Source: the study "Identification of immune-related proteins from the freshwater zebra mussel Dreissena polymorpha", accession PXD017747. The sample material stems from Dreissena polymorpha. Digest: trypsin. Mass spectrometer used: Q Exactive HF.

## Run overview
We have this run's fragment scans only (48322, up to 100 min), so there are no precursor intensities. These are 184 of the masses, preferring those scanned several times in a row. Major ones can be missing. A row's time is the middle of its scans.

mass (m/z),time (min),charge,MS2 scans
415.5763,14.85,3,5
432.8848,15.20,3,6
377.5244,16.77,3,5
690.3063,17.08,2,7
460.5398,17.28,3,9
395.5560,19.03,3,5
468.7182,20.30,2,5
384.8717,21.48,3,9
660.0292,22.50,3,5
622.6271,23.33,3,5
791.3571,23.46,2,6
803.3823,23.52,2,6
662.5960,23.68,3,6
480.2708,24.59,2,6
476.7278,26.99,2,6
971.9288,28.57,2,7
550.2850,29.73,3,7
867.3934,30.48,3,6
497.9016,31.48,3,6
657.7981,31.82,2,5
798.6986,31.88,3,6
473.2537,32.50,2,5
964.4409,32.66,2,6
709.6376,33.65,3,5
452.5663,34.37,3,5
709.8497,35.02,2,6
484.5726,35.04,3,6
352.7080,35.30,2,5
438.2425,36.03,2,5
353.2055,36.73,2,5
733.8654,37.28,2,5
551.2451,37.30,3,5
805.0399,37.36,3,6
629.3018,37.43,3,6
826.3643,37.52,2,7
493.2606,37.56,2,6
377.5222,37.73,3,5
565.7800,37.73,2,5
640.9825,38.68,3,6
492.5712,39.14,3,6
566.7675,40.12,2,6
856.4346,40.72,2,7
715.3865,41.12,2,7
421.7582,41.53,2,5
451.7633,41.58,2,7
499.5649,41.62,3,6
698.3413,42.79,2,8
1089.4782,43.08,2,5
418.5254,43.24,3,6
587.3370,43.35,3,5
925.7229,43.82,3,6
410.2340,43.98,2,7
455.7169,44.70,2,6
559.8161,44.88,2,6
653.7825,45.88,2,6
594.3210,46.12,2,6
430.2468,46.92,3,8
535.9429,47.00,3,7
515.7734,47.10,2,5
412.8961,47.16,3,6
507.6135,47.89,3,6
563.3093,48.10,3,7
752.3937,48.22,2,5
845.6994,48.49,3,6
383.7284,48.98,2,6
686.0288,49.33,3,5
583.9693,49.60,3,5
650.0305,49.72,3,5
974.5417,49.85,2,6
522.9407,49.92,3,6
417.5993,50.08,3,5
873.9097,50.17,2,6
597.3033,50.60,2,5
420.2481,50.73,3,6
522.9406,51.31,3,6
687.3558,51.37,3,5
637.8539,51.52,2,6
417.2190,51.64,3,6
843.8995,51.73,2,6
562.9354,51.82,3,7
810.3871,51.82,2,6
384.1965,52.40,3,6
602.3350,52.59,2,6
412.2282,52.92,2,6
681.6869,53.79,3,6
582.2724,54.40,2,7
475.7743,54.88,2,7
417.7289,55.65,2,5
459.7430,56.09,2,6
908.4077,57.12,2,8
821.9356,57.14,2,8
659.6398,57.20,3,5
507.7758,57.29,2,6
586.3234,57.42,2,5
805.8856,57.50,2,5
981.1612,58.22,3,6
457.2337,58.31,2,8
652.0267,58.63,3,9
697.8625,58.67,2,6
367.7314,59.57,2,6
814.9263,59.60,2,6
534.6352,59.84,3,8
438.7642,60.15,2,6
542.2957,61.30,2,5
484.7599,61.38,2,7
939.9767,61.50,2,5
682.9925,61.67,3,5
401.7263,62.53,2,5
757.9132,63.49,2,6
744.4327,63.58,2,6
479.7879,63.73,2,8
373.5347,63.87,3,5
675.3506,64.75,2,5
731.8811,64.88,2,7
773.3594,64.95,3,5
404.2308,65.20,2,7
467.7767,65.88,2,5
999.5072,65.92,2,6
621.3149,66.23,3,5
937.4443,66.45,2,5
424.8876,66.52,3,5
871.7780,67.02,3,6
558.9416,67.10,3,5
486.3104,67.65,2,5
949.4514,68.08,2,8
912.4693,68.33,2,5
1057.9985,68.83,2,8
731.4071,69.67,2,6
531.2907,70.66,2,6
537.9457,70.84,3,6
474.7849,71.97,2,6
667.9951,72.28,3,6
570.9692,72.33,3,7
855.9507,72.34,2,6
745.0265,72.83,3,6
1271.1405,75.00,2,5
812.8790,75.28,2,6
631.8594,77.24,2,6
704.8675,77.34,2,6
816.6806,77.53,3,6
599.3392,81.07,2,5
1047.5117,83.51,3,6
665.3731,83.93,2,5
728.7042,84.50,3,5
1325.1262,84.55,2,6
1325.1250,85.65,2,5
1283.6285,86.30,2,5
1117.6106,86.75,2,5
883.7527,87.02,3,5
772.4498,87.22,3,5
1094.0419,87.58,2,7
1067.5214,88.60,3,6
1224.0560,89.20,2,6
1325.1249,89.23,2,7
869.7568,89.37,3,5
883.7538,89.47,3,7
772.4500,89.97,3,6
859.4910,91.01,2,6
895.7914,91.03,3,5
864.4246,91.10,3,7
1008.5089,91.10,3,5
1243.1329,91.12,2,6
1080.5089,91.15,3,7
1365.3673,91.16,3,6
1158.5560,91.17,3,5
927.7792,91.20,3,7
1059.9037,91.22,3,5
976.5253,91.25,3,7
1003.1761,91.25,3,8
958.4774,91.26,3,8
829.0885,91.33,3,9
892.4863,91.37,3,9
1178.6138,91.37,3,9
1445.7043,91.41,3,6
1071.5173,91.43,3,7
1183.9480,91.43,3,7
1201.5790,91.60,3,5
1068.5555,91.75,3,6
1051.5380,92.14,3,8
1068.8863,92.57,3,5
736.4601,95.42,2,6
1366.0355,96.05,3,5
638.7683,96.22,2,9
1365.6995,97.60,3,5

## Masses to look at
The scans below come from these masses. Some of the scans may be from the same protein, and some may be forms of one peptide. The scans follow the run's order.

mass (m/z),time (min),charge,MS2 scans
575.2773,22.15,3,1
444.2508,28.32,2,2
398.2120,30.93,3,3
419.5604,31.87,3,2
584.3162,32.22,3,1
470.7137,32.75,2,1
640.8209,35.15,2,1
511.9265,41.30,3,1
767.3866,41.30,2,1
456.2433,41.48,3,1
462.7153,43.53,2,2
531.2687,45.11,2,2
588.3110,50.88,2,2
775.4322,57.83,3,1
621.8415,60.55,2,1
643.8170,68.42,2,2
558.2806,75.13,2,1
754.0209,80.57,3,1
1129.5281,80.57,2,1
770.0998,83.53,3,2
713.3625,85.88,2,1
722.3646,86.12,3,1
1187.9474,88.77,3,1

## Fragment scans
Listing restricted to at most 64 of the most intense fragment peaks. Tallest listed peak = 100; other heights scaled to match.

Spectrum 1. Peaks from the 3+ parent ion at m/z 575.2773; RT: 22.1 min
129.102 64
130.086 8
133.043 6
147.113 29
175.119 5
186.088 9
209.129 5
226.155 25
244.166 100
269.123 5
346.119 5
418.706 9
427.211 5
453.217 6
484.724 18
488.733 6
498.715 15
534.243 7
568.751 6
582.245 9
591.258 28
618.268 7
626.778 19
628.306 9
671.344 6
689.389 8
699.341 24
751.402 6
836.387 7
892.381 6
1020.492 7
Candidate peptides:
- QRVDEAHC[Carbamidomethyl]ANAIDPK (prob. 99%)
Peaks accounted for: 129.102 (y_1-H2O); 130.086 (y_1-NH3); 133.043 (imm C(cam)); 147.113 (y_1); 186.088 (int(AN)); 226.155 (y_2-H2O); 244.166 (y_2); 346.119 (int(C[Carbamidomethyl]AN)); 418.706 (b_7++); 498.715 (b_8++); 534.243 (b_9++); 591.258 (b_10++); 618.268 (b_11-NH3++); 626.778 (b_11++); 628.306 (b_5); 671.344 (a_6); 699.341 (b_6)

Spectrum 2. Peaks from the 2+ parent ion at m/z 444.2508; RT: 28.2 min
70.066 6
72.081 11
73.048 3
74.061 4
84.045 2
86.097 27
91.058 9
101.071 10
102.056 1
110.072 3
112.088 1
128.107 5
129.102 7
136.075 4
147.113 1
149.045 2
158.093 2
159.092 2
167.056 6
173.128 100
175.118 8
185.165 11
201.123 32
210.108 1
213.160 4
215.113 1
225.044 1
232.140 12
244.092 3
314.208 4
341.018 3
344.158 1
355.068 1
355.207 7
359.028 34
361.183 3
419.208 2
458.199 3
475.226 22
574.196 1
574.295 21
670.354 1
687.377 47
Candidate peptides:
- TVLVNEGR (prob. 99%)
Peaks accounted for: 72.081 (imm V); 74.061 (a_1); 84.045 (imm E-H2O); 86.097 (imm L/I); 102.056 (imm E); 112.088 (imm R-NH3); 158.093 (y_1-NH3); 173.128 (a_2); 175.118 (y_1); 185.165 (int(VL-CO)); 201.123 (b_2); 213.160 (int(VL)); 215.113 (y_2-NH3); 232.140 (y_2); 244.092 (int(NE)); 314.208 (b_3); 344.158 (y_3-NH3); 361.183 (y_3); 458.199 (y_4-NH3); 475.226 (y_4); 574.295 (y_5); 670.354 (y_6-NH3); 687.377 (y_6)

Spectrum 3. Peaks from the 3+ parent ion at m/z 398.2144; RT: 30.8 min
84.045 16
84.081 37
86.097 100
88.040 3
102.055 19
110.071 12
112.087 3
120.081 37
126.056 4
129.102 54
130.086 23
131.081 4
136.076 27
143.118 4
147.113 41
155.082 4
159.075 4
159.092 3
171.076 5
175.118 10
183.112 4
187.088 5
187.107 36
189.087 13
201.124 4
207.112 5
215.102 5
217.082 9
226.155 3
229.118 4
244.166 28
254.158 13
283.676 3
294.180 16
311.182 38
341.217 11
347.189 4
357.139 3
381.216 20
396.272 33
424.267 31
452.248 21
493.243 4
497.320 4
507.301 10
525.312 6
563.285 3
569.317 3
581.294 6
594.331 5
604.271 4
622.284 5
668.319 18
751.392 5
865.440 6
Candidate peptides:
- RPGLTSEASFK (prob. 99%)
Peaks accounted for: 84.045 (imm E-H2O); 84.081 (imm K-NH3); 86.097 (imm L/I); 102.055 (imm E); 112.087 (imm R-NH3); 120.081 (imm F); 129.102 (y_1-H2O); 130.086 (y_1-NH3); 131.081 (int(AS-CO)); 147.113 (y_1); 155.082 (int(PG)); 159.075 (int(AS)); 171.076 (int(TS-H2O)); 189.087 (int(TS)); 217.082 (int(SE)); 254.158 (b_2); 294.180 (y_2); 311.182 (b_3); 381.216 (y_3); 396.272 (a_4); 424.267 (b_4); 452.248 (y_4); 497.320 (a_5); 507.301 (b_5-H2O); 525.312 (b_5); 563.285 (y_5-H2O); 581.294 (y_5); 594.331 (b_6-H2O); 668.319 (y_6); 865.440 (y_8-NH3)

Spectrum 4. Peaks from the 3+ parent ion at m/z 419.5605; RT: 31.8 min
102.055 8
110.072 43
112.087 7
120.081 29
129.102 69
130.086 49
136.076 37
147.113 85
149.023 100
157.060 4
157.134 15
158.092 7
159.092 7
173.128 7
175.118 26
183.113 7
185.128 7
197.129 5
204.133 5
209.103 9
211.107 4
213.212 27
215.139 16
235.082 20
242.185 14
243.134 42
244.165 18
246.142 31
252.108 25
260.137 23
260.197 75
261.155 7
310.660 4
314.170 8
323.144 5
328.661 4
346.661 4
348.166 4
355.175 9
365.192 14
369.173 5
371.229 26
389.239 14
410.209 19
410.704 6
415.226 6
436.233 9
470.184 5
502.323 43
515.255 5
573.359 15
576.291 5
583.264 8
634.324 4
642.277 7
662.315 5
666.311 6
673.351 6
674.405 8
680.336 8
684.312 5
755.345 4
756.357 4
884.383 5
Candidate peptides:
- LNHAM[Oxidation]TALEIK (prob. 99%)
Peaks accounted for: 102.055 (imm E); 110.072 (imm H); 129.102 (y_1-H2O); 130.086 (y_1-NH3); 147.113 (y_1); 211.107 (b_2-NH3); 242.185 (y_2-H2O); 260.197 (y_2); 314.170 (int(ALE)); 323.144 (int(NHA)); 348.166 (b_3-NH3); 365.192 (b_3); 369.173 (b_7-H2O++); 371.229 (y_3-H2O); 389.239 (y_3); 436.233 (b_4); 470.184 (int(NHAM[Oxidation])); 502.323 (y_4); 573.359 (y_5); 583.264 (b_5); 674.405 (y_6); 684.312 (b_6); 755.345 (b_7)

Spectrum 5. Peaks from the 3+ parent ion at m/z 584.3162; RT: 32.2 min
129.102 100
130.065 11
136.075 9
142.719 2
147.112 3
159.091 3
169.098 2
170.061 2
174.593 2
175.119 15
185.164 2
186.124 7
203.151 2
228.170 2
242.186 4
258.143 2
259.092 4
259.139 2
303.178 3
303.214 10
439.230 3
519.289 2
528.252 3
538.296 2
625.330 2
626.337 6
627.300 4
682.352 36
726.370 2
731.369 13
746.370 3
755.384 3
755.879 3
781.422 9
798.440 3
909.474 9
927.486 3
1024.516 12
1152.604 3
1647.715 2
Candidate peptides:
- LKEEVKDQVGSVYTR (prob. 99%)
Peaks accounted for: 136.075 (imm Y); 175.119 (y_1); 242.186 (b_2); 259.139 (y_2-NH3); 439.230 (y_3); 538.296 (y_4); 625.330 (y_5); 626.337 (y_11++); 682.352 (y_6); 746.370 (y_13-H2O++); 755.384 (y_13++); 755.879 (y_13++ isotope); 781.422 (y_7); 909.474 (y_8); 1024.516 (y_9); 1152.604 (y_10)

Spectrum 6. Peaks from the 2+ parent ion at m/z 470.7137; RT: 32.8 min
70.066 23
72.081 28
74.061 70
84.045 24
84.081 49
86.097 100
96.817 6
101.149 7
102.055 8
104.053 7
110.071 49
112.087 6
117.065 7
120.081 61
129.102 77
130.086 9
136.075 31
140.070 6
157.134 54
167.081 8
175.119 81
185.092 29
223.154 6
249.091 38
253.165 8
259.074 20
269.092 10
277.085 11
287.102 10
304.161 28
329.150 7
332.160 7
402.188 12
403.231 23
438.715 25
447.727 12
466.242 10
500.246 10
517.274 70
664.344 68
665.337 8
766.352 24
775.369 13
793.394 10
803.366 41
Candidate peptides:
- M[Oxidation]EFNVER (prob. 99%)
Peaks accounted for: 72.081 (imm V); 84.045 (imm E-H2O); 102.055 (imm E); 104.053 (imm M); 112.087 (imm R-NH3); 120.081 (imm F); 175.119 (y_1); 249.091 (a_2); 259.074 (b_2-H2O); 277.085 (b_2); 304.161 (y_2); 403.231 (y_3); 438.715 (precursor-CH4SO++); 500.246 (y_4-NH3); 517.274 (y_4); 664.344 (y_5); 775.369 (y_6-H2O); 793.394 (y_6)

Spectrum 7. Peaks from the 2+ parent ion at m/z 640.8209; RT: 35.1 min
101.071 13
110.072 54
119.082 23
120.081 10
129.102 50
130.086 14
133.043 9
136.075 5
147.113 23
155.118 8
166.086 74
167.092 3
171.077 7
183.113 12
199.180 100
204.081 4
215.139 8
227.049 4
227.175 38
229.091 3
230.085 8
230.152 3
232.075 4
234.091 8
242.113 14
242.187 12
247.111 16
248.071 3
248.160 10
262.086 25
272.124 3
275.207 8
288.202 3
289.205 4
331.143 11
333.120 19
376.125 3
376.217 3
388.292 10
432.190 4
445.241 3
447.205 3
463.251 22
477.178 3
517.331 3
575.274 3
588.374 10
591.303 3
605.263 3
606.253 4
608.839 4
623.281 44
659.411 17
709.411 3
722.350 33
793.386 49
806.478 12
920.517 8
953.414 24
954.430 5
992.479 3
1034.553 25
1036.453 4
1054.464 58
Candidate peptides:
- LITC[Carbamidomethyl]AVC[Carbamidomethyl]SQTK (prob. 99%)
Peaks accounted for: 101.071 (imm Q); 129.102 (y_1-H2O); 130.086 (y_1-NH3); 133.043 (imm C(cam)); 147.113 (y_1); 199.180 (a_2); 204.081 (int(C[Carbamidomethyl]A-CO)); 215.139 (int(IT)); 227.175 (b_2); 230.152 (y_2-H2O); 232.075 (int(C[Carbamidomethyl]A)); 234.091 (int(TC[Carbamidomethyl]-CO)); 248.071 (int(C[Carbamidomethyl]S)); 248.160 (y_2); 262.086 (int(TC[Carbamidomethyl])); 331.143 (int(C[Carbamidomethyl]AV)); 333.120 (int(TC[Carbamidomethyl]A)); 376.217 (y_3); 432.190 (int(TC[Carbamidomethyl]AV)); 445.241 (y_4-H2O); 463.251 (y_4); 477.178 (int(C[Carbamidomethyl]SQT)); 575.274 (y_10-H2O++); 606.253 (y_5-NH3); 623.281 (y_5); 722.350 (y_6); 793.386 (y_7); 953.414 (y_8); 1036.453 (y_9-H2O); 1054.464 (y_9)

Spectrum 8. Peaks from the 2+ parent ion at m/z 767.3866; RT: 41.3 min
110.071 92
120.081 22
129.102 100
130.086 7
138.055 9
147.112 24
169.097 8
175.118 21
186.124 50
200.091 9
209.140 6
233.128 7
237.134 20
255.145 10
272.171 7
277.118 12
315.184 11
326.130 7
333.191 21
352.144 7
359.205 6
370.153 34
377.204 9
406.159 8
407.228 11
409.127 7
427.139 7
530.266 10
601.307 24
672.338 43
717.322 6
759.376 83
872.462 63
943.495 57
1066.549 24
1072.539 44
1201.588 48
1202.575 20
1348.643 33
Candidate peptides:
- GKFEEALSAAGNSPR (prob. 99%)
Peaks accounted for: 120.081 (imm F); 169.097 (b_2-NH3); 175.118 (y_1); 186.124 (b_2); 255.145 (y_2-NH3); 272.171 (y_2); 277.118 (int(FE)); 315.184 (b_3-H2O); 333.191 (b_3); 359.205 (y_3); 406.159 (int(FEE)); 530.266 (y_5); 601.307 (y_6); 672.338 (y_7); 759.376 (y_8); 872.462 (y_9); 943.495 (y_10); 1072.539 (y_11); 1201.588 (y_12); 1348.643 (y_13)

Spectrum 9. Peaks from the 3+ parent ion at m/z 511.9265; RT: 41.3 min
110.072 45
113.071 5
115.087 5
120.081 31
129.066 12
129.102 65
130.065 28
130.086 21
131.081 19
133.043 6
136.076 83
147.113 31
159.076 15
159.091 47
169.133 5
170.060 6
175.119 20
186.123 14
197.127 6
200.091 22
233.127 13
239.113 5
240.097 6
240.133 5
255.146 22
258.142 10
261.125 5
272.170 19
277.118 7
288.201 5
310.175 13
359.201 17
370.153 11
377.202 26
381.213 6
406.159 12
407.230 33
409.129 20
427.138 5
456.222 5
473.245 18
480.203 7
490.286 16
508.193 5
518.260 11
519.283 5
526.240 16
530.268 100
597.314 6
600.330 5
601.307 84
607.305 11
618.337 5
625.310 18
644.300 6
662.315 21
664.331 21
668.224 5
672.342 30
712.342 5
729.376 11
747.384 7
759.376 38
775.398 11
Same neutral mass as scan 8, in a different charge state and at about the same time. Shared peaks include scan 8's b_2, y_1, y_2, y_3, y_5, y_6, y_7 and y_8.
Candidate peptides:
- GKFEEALSAAGNSPR (prob. 99%)
Peaks accounted for: 120.081 (imm F); 175.119 (y_1); 186.123 (b_2); 255.146 (y_2-NH3); 272.170 (y_2); 359.201 (y_3); 406.159 (int(FEE)); 456.222 (y_4-NH3); 473.245 (y_4); 530.268 (y_5); 601.307 (y_6); 644.300 (b_6-H2O); 662.315 (b_6); 672.342 (y_7); 759.376 (y_8); 775.398 (b_7)
Likely interfering peptide: MTHVGVYEQITEK, charge 3, m/z 512.26; its peaks: 147.113 (y_1); 370.153 (b_3); 377.202 (y_3); 490.286 (y_4); 526.240 (b_5); 625.310 (b_6); 747.384 (y_6)

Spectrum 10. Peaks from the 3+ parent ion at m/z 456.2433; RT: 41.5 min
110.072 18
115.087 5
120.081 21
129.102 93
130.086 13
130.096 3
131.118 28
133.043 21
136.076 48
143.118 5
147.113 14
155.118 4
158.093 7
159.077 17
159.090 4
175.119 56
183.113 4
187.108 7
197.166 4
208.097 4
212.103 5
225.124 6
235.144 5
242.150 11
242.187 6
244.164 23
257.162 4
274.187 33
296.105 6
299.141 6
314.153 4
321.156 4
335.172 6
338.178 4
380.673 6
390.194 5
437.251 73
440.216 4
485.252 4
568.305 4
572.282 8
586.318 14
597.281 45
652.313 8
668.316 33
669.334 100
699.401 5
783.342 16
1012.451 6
Candidate peptides:
- IKLGTADAC[Carbamidomethyl]YVR (prob. 98%)
Peaks accounted for: 133.043 (imm C(cam)); 136.076 (imm Y); 158.093 (y_1-NH3); 159.077 (int(GT)); 175.119 (y_1); 242.187 (b_2); 257.162 (y_2-NH3); 274.187 (y_2); 299.141 (y_4++); 437.251 (y_3); 597.281 (y_4); 668.316 (y_5); 699.401 (b_7); 783.342 (y_6); 1012.451 (y_9)

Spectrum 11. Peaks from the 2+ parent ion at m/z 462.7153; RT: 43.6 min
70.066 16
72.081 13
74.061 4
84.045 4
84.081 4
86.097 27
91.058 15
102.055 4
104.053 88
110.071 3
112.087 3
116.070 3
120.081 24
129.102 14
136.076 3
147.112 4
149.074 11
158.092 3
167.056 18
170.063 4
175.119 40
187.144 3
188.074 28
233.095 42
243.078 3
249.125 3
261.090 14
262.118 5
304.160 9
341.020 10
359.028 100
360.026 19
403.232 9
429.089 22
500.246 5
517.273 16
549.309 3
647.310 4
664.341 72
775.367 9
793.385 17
Against scan 6, this peptide measures about 16.00 Da lighter. The peaks in common include that scan's y_1, y_2, y_3, y_4, y_5 and y_6. Shifted by that mass: that scan's b_2 to 261.090.
Candidate peptides:
- MEFNVER (prob. 99%)
Peaks accounted for: 72.081 (imm V); 84.045 (imm E-H2O); 102.055 (imm E); 104.053 (imm M); 112.087 (imm R-NH3); 120.081 (imm F); 158.092 (y_1-NH3); 175.119 (y_1); 233.095 (a_2); 243.078 (b_2-H2O); 261.090 (b_2); 262.118 (int(FN)); 304.160 (y_2); 403.232 (y_3); 500.246 (y_4-NH3); 517.273 (y_4); 647.310 (y_5-NH3); 664.341 (y_5); 775.367 (y_6-H2O); 793.385 (y_6)

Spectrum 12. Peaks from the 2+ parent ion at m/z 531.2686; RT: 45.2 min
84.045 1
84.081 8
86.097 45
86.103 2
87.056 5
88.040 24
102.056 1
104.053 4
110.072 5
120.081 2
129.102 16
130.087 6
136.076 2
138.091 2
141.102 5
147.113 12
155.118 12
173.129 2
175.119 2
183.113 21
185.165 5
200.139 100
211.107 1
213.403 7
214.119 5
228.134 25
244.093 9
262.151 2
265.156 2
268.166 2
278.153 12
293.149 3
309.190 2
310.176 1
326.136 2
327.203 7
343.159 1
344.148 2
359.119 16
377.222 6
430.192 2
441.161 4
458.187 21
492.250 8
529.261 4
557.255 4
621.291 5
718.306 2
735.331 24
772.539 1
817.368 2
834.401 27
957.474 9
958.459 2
Candidate peptides:
- NLVNEDVMK (prob. 99%)
Peaks accounted for: 84.045 (imm E-H2O); 84.081 (imm K-NH3); 86.097 (imm L/I); 87.056 (a_1); 88.040 (imm D); 102.056 (imm E); 104.053 (imm M); 129.102 (y_1-H2O); 130.087 (y_1-NH3); 147.113 (y_1); 200.139 (a_2); 211.107 (b_2-NH3); 214.119 (int(VN)); 228.134 (b_2); 244.093 (int(NE)); 278.153 (y_2); 309.190 (b_3-H2O); 310.176 (b_3-NH3); 327.203 (b_3); 343.159 (int(VNE)); 359.119 (int(NED)); 377.222 (y_3); 458.187 (int(VNED)); 492.250 (y_4); 621.291 (y_5); 718.306 (y_6-NH3); 735.331 (y_6); 817.368 (y_7-NH3); 834.401 (y_7)

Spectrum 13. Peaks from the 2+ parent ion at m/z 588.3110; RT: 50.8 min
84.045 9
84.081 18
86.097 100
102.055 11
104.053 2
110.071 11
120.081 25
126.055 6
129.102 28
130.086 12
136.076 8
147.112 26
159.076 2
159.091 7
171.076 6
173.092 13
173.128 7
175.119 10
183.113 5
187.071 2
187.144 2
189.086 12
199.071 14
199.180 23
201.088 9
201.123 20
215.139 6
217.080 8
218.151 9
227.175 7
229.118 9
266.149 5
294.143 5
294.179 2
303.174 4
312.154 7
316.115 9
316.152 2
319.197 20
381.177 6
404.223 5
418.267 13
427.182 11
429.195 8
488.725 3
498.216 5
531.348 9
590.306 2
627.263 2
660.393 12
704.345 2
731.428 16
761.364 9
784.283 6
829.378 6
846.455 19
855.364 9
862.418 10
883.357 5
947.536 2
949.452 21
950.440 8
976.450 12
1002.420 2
Candidate peptides:
- LLSTGNWTAGR (prob. 99%)
Peaks accounted for: 86.097 (imm L/I); 159.091 (imm W); 175.119 (y_1); 199.180 (a_2); 227.175 (b_2); 303.174 (y_3); 404.223 (y_4); 590.306 (y_5); 704.345 (y_6); 761.364 (y_7); 862.418 (y_8); 949.452 (y_9)

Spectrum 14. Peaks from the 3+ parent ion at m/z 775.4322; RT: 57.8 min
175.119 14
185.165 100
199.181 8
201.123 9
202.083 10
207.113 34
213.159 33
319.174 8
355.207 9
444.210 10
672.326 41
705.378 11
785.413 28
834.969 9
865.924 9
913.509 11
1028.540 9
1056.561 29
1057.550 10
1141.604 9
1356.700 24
Candidate peptides:
- VLSNELALKNTLDKISETHAK (prob. 90%)
Peaks accounted for: 185.165 (a_2); 201.123 (y_2-NH3); 202.083 (int(SN)); 213.159 (b_2); 355.207 (y_3); 444.210 (int(LSNE)); 672.326 (y_6); 785.413 (y_7); 834.969 (y_15++); 913.509 (y_8); 1028.540 (y_9); 1056.561 (y_19++); 1141.604 (y_10); 1356.700 (y_12)

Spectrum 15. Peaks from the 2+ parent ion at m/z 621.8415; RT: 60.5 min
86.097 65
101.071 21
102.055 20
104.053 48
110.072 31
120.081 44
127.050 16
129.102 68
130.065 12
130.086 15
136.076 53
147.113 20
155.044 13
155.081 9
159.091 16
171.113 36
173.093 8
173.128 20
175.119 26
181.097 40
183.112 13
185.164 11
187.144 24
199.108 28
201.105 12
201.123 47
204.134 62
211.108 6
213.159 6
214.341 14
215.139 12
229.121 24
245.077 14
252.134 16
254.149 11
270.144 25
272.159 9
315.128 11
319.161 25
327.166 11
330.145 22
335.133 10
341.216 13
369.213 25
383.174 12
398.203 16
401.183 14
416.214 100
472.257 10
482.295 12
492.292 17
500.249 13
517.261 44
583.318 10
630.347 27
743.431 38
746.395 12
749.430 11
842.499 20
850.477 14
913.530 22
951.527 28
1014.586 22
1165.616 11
Candidate peptides:
- MPTAVLITPDGK (prob. 99%)
Peaks accounted for: 86.097 (imm L/I); 104.053 (imm M); 129.102 (y_1-H2O); 130.086 (y_1-NH3); 147.113 (y_1); 155.081 (int(TA-H2O)); 171.113 (int(AV)); 173.093 (int(TA)); 181.097 (int(PT-H2O)); 185.164 (int(VL-CO)); 187.144 (int(IT-CO)); 199.108 (int(PT)); 201.105 (a_2); 204.134 (y_2); 213.159 (int(VL)); 215.139 (int(IT)); 252.134 (int(PTA-H2O)); 254.149 (int(TAV-H2O)); 270.144 (int(PTA)); 272.159 (int(TAV)); 319.161 (y_3); 330.145 (b_3); 369.213 (int(PTAV)); 383.174 (b_4-H2O); 398.203 (y_4-H2O); 401.183 (b_4); 416.214 (y_4); 472.257 (a_5); 482.295 (int(PTAVL)); 500.249 (b_5); 517.261 (y_5); 630.347 (y_6); 743.431 (y_7); 842.499 (y_8); 913.530 (y_9); 1014.586 (y_10)

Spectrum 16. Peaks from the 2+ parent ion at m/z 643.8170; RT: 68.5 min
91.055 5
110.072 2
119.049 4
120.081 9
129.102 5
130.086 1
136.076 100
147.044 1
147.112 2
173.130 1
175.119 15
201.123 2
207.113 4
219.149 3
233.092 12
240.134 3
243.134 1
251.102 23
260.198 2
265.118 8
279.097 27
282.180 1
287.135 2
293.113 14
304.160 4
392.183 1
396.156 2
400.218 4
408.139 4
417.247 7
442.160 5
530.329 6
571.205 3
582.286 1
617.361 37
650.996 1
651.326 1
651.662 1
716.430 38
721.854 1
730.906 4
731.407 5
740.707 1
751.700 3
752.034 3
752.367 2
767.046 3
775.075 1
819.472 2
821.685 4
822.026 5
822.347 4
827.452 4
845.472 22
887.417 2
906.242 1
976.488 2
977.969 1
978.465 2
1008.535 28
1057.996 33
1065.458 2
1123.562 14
Candidate peptides:
- YDYEVSLLER (prob. 99%)
Peaks accounted for: 136.076 (imm Y); 173.130 (int(SL-CO)); 175.119 (y_1); 201.123 (int(SL)); 243.134 (int(LE)); 251.102 (a_2); 265.118 (int(YE-CO)); 279.097 (b_2); 287.135 (y_2-NH3); 293.113 (int(YE)); 304.160 (y_2); 392.183 (int(YEV)); 400.218 (y_3-NH3); 408.139 (int(DYE)); 417.247 (y_3); 442.160 (b_3); 530.329 (y_4); 571.205 (b_4); 617.361 (y_5); 716.430 (y_6); 845.472 (y_7); 1008.535 (y_8); 1123.562 (y_9)

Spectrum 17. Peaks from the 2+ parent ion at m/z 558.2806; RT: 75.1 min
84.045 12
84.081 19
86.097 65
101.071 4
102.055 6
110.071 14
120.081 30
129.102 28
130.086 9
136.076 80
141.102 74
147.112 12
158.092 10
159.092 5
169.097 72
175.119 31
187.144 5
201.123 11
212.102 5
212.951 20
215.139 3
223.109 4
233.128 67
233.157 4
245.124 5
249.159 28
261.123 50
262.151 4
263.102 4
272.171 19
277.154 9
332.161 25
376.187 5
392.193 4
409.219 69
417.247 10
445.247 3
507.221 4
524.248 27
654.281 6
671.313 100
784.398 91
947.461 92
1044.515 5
Candidate peptides:
- APYIFDFSR (prob. 75%)
- something unlisted (prob. 25%)
Peaks accounted for: 86.097 (imm L/I); 120.081 (imm F); 136.076 (imm Y); 141.102 (a_2); 158.092 (y_1-NH3); 169.097 (b_2); 175.119 (y_1); 233.128 (int(PY-CO)); 245.124 (y_2-NH3); 249.159 (int(YI-CO)); 261.123 (int(PY)); 262.151 (y_2); 263.102 (int(FD)); 277.154 (int(YI)); 332.161 (b_3); 376.187 (int(IFD)); 392.193 (y_3-NH3); 409.219 (y_3); 417.247 (a_4); 445.247 (b_4); 507.221 (y_4-NH3); 524.248 (y_4); 671.313 (y_5); 784.398 (y_6); 947.461 (y_7); 1044.515 (y_8)

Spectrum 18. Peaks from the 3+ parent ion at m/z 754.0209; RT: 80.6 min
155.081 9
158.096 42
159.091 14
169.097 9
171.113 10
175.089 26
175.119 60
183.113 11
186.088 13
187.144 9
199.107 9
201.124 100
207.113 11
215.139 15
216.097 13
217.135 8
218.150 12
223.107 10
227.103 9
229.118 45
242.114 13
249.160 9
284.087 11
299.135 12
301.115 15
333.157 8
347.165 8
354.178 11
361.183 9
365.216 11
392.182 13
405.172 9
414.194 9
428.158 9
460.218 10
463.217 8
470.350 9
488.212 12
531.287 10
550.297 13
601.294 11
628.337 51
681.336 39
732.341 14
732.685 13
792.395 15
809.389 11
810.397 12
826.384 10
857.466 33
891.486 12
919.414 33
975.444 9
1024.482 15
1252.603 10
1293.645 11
Candidate peptides:
- AMPGSYTIGQ[Deamidated]DLSQQMANFAK as its M+1 isotope (prob. 65%)
- AMPGSYTIGQDLSQQMANFAK as its M+2 isotope (prob. 20%)
- something unlisted (prob. 15%)
The 1 Da shift has two readings: isotope or deamidation.
Peaks accounted for, assuming the first: 175.089 (a_2); 183.113 (y_3++); 201.124 (y_2-NH3); 218.150 (y_2); 242.114 (int(PGS)); 333.157 (int(ANF)); 365.216 (y_3); 550.297 (y_5); 681.336 (y_6); 809.389 (y_7); 810.397 (y_7 isotope); 1024.482 (y_9); 1252.603 (y_11)

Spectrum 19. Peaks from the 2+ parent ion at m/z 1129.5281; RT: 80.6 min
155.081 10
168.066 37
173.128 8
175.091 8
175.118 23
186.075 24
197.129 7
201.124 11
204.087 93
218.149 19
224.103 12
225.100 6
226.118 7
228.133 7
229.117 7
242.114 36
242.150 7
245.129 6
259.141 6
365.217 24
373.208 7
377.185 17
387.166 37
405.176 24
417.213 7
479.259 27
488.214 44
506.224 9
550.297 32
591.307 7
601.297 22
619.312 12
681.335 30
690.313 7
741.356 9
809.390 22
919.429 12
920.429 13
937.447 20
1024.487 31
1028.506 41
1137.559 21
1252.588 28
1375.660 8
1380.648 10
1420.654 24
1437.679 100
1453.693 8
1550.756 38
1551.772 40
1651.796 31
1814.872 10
Candidate peptides:
- AMPGSYTIGQDLSQQMANFAK (prob. 99%)
Peaks accounted for: 155.081 (int(PG)); 175.091 (a_2); 201.124 (y_2-NH3); 218.149 (y_2); 224.103 (int(PGS-H2O)); 229.117 (int(DL)); 242.114 (int(PGS)); 365.217 (y_3); 405.176 (int(PGSY)); 479.259 (y_4); 506.224 (int(PGSYT)); 550.297 (y_5); 681.335 (y_6); 809.390 (y_7); 920.429 (y_8-NH3); 937.447 (y_8); 1024.487 (y_9); 1028.506 (y_19++); 1137.559 (y_10); 1252.588 (y_11); 1380.648 (y_12); 1420.654 (y_13-NH3); 1437.679 (y_13); 1550.756 (y_14); 1551.772 (y_14 isotope); 1651.796 (y_15); 1814.872 (y_16)

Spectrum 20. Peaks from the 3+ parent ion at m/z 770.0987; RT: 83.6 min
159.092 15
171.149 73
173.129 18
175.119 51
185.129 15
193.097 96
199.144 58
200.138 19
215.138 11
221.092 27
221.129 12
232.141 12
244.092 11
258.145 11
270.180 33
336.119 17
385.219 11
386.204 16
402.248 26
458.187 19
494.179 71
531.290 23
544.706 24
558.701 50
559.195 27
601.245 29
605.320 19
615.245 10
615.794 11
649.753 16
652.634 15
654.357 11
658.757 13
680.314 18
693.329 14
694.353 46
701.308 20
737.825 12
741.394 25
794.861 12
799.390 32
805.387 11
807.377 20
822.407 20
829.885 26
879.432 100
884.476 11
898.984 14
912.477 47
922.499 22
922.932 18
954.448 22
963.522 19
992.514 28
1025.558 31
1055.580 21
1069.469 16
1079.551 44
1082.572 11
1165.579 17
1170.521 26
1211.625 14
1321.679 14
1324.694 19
Candidate peptides: unknown

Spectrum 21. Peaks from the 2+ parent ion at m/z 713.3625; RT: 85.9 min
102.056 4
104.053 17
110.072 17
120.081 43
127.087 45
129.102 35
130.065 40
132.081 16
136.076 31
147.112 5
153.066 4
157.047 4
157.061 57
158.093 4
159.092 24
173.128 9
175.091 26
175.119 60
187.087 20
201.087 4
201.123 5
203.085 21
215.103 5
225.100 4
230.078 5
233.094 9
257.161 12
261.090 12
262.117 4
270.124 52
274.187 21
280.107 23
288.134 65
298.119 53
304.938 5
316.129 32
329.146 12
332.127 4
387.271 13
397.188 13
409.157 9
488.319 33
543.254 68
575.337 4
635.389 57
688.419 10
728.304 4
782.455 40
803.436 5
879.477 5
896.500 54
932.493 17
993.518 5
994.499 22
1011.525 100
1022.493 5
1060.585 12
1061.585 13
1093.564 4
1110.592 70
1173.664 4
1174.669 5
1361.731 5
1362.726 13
Candidate peptides:
- EWVDNFFTIVR (prob. 99%)
Peaks accounted for: 102.056 (a_1); 120.081 (imm F); 158.093 (y_1-NH3); 159.092 (imm W); 175.119 (y_1); 215.103 (int(VD)); 230.078 (int(DN)); 257.161 (y_2-NH3); 262.117 (int(NF)); 274.187 (y_2); 288.134 (a_2); 298.119 (b_2-H2O); 316.129 (b_2); 329.146 (int(VDN)); 387.271 (y_3); 397.188 (b_3-H2O); 488.319 (y_4); 635.389 (y_5); 782.455 (y_6); 879.477 (y_7-NH3); 896.500 (y_7); 993.518 (y_8-H2O); 994.499 (y_8-NH3); 1011.525 (y_8); 1093.564 (y_9-NH3); 1110.592 (y_9)

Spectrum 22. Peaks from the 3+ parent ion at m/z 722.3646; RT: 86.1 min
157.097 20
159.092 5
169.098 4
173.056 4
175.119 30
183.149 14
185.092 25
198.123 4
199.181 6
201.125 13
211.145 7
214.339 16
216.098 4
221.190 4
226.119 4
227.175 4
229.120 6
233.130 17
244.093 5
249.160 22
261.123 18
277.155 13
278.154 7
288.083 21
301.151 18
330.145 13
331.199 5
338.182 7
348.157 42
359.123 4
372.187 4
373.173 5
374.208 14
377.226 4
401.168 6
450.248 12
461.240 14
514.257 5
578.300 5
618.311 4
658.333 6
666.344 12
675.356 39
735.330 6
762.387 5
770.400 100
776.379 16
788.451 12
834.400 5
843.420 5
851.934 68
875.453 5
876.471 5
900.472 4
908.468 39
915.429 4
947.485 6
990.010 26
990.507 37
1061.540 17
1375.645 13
Compared with scan 12, the neutral mass is about 1103.55 Da heavier. Shared peaks include that scan's y_2, y_3, y_6 and y_7.
Candidate peptides:
- DGDLLLDFSKNLVNEDVMK (prob. 90%)
Peaks accounted for: 173.056 (b_2); 261.123 (y_2-NH3); 278.154 (y_2); 288.083 (b_3); 373.173 (a_4); 377.226 (y_3); 401.168 (b_4); 514.257 (b_5); 666.344 (b_12++); 735.330 (y_6); 834.400 (y_7); 947.485 (y_8); 1061.540 (y_9)

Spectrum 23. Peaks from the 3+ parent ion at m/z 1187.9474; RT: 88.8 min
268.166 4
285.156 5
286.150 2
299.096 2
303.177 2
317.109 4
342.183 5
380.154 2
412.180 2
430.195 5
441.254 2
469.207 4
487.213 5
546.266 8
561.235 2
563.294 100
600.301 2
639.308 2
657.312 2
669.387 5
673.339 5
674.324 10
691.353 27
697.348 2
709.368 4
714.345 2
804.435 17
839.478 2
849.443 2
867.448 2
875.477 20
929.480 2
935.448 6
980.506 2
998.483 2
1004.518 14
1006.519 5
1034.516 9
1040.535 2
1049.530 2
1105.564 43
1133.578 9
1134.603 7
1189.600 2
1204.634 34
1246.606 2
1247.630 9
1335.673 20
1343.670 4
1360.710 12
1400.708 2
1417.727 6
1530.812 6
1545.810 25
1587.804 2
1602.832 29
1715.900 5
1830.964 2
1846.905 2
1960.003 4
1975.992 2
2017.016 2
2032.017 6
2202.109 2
Candidate peptides:
- GFSGETIKDVVNIGIGGSDLGPLMVTEALQPYQR (prob. 99%)
Peaks accounted for: 268.166 (int(LGP)); 285.156 (int(NIG)); 286.150 (y_2-NH3); 303.177 (y_2); 317.109 (int(GGSD)); 342.183 (int(PLM)); 441.254 (int(PLMV)); 546.266 (y_4-NH3); 561.235 (b_6-H2O); 563.294 (y_4); 691.353 (y_5); 709.368 (b_14++); 804.435 (y_6); 875.477 (y_7); 935.448 (b_9); 980.506 (b_20++); 1004.518 (y_8); 1006.519 (a_10); 1034.516 (b_10); 1105.564 (y_9); 1133.578 (b_11); 1204.634 (y_10); 1247.630 (b_12); 1335.673 (y_11); 1360.710 (b_13); 1400.708 (b_14-NH3); 1417.727 (b_14); 1530.812 (b_15); 1545.810 (y_13); 1602.832 (y_14); 1715.900 (y_15); 1846.905 (b_19); 1960.003 (b_20); 2017.016 (b_21); 2032.017 (y_19); 2202.109 (y_21)

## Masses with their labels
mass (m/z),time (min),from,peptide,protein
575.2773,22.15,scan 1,QRVDEAHC[Carbamidomethyl]ANAIDPK,Methyltransferase domain-containing protein (A0A9D4LBD6)
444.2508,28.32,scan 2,TVLVNEGR,C1q domain-containing protein (A0A9D4B8K0)
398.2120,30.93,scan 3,RPGLTSEASFK,Glucose-6-phosphate isomerase (A0A9D4E2K9)
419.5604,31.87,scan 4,LNHAM[Oxidation]TALEIK,C1q domain-containing protein (A0A9D4B8K0)
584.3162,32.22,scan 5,LKEEVKDQVGSVYTR,Short-chain collagen C4-like (A0A9D4M7T8)
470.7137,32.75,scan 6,M[Oxidation]EFNVER,Short-chain collagen C4-like (A0A9D4M7T8)
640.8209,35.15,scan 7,LITC[Carbamidomethyl]AVC[Carbamidomethyl]SQTK,Short-chain collagen C4-like (A0A9D4M7T8)
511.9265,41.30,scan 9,GKFEEALSAAGNSPR,Methyltransferase domain-containing protein (A0A9D4LBD6)
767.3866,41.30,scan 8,GKFEEALSAAGNSPR,Methyltransferase domain-containing protein (A0A9D4LBD6)
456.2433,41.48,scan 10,IKLGTADAC[Carbamidomethyl]YVR,Methyltransferase domain-containing protein (A0A9D4LBD6)
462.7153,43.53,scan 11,MEFNVER,Short-chain collagen C4-like (A0A9D4M7T8)
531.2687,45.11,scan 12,NLVNEDVMK,Glucose-6-phosphate isomerase (A0A9D4E2K9)
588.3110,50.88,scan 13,LLSTGNWTAGR,Methyltransferase domain-containing protein (A0A9D4LBD6)
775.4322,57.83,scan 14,VLSNELALKNTLDKISETHAK,C1q domain-containing protein (A0A9D4B8K0)
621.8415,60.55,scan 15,MPTAVLITPDGK,Uncharacterized protein (A0A9D4KIX5)
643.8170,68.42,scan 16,YDYEVSLLER,C1q domain-containing protein (A0A9D4B8K0)
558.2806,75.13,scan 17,APYIFDFSR (uncertain),-
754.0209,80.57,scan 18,AMPGSYTIGQ[Deamidated]DLSQQMANFAK as its M+1 isotope (uncertain),Methyltransferase domain-containing protein (A0A9D4LBD6)
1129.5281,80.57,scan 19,AMPGSYTIGQDLSQQMANFAK,Methyltransferase domain-containing protein (A0A9D4LBD6)
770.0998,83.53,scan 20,not assigned,-
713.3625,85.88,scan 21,EWVDNFFTIVR,Chitin-binding type-2 domain-containing protein (A0A9D4BL03)
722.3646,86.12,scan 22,DGDLLLDFSKNLVNEDVMK,Glucose-6-phosphate isomerase (A0A9D4E2K9)
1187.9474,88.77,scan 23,GFSGETIKDVVNIGIGGSDLGPLMVTEALQPYQR,Glucose-6-phosphate isomerase (A0A9D4E2K9)

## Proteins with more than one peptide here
- Scans 1, 8, 9, 10, 13, 18 and 19: 5 peptides of Methyltransferase domain-containing protein (DPMN_097580, A0A9D4LBD6). These scans cover residues 40-65 and 282-329 of its 404 residues.
- Scans 2, 4, 14 and 16: 4 peptides of C1q domain-containing protein (DPMN_192645, A0A9D4B8K0). These scans cover residues 27-57, 72-82 and 159-166 of its 264 residues.
- Scans 3, 12, 22 and 23: 4 peptides of Glucose-6-phosphate isomerase (DPMN_173383, A0A9D4E2K9). These scans cover residues 6-16, 53-71 and 148-181 of its 559 residues.
- Scans 5, 6, 7 and 11: 3 peptides of Short-chain collagen C4-like (DPMN_034599, A0A9D4M7T8). These scans cover residues 44-50, 71-85 and 248-258 of its 258 residues.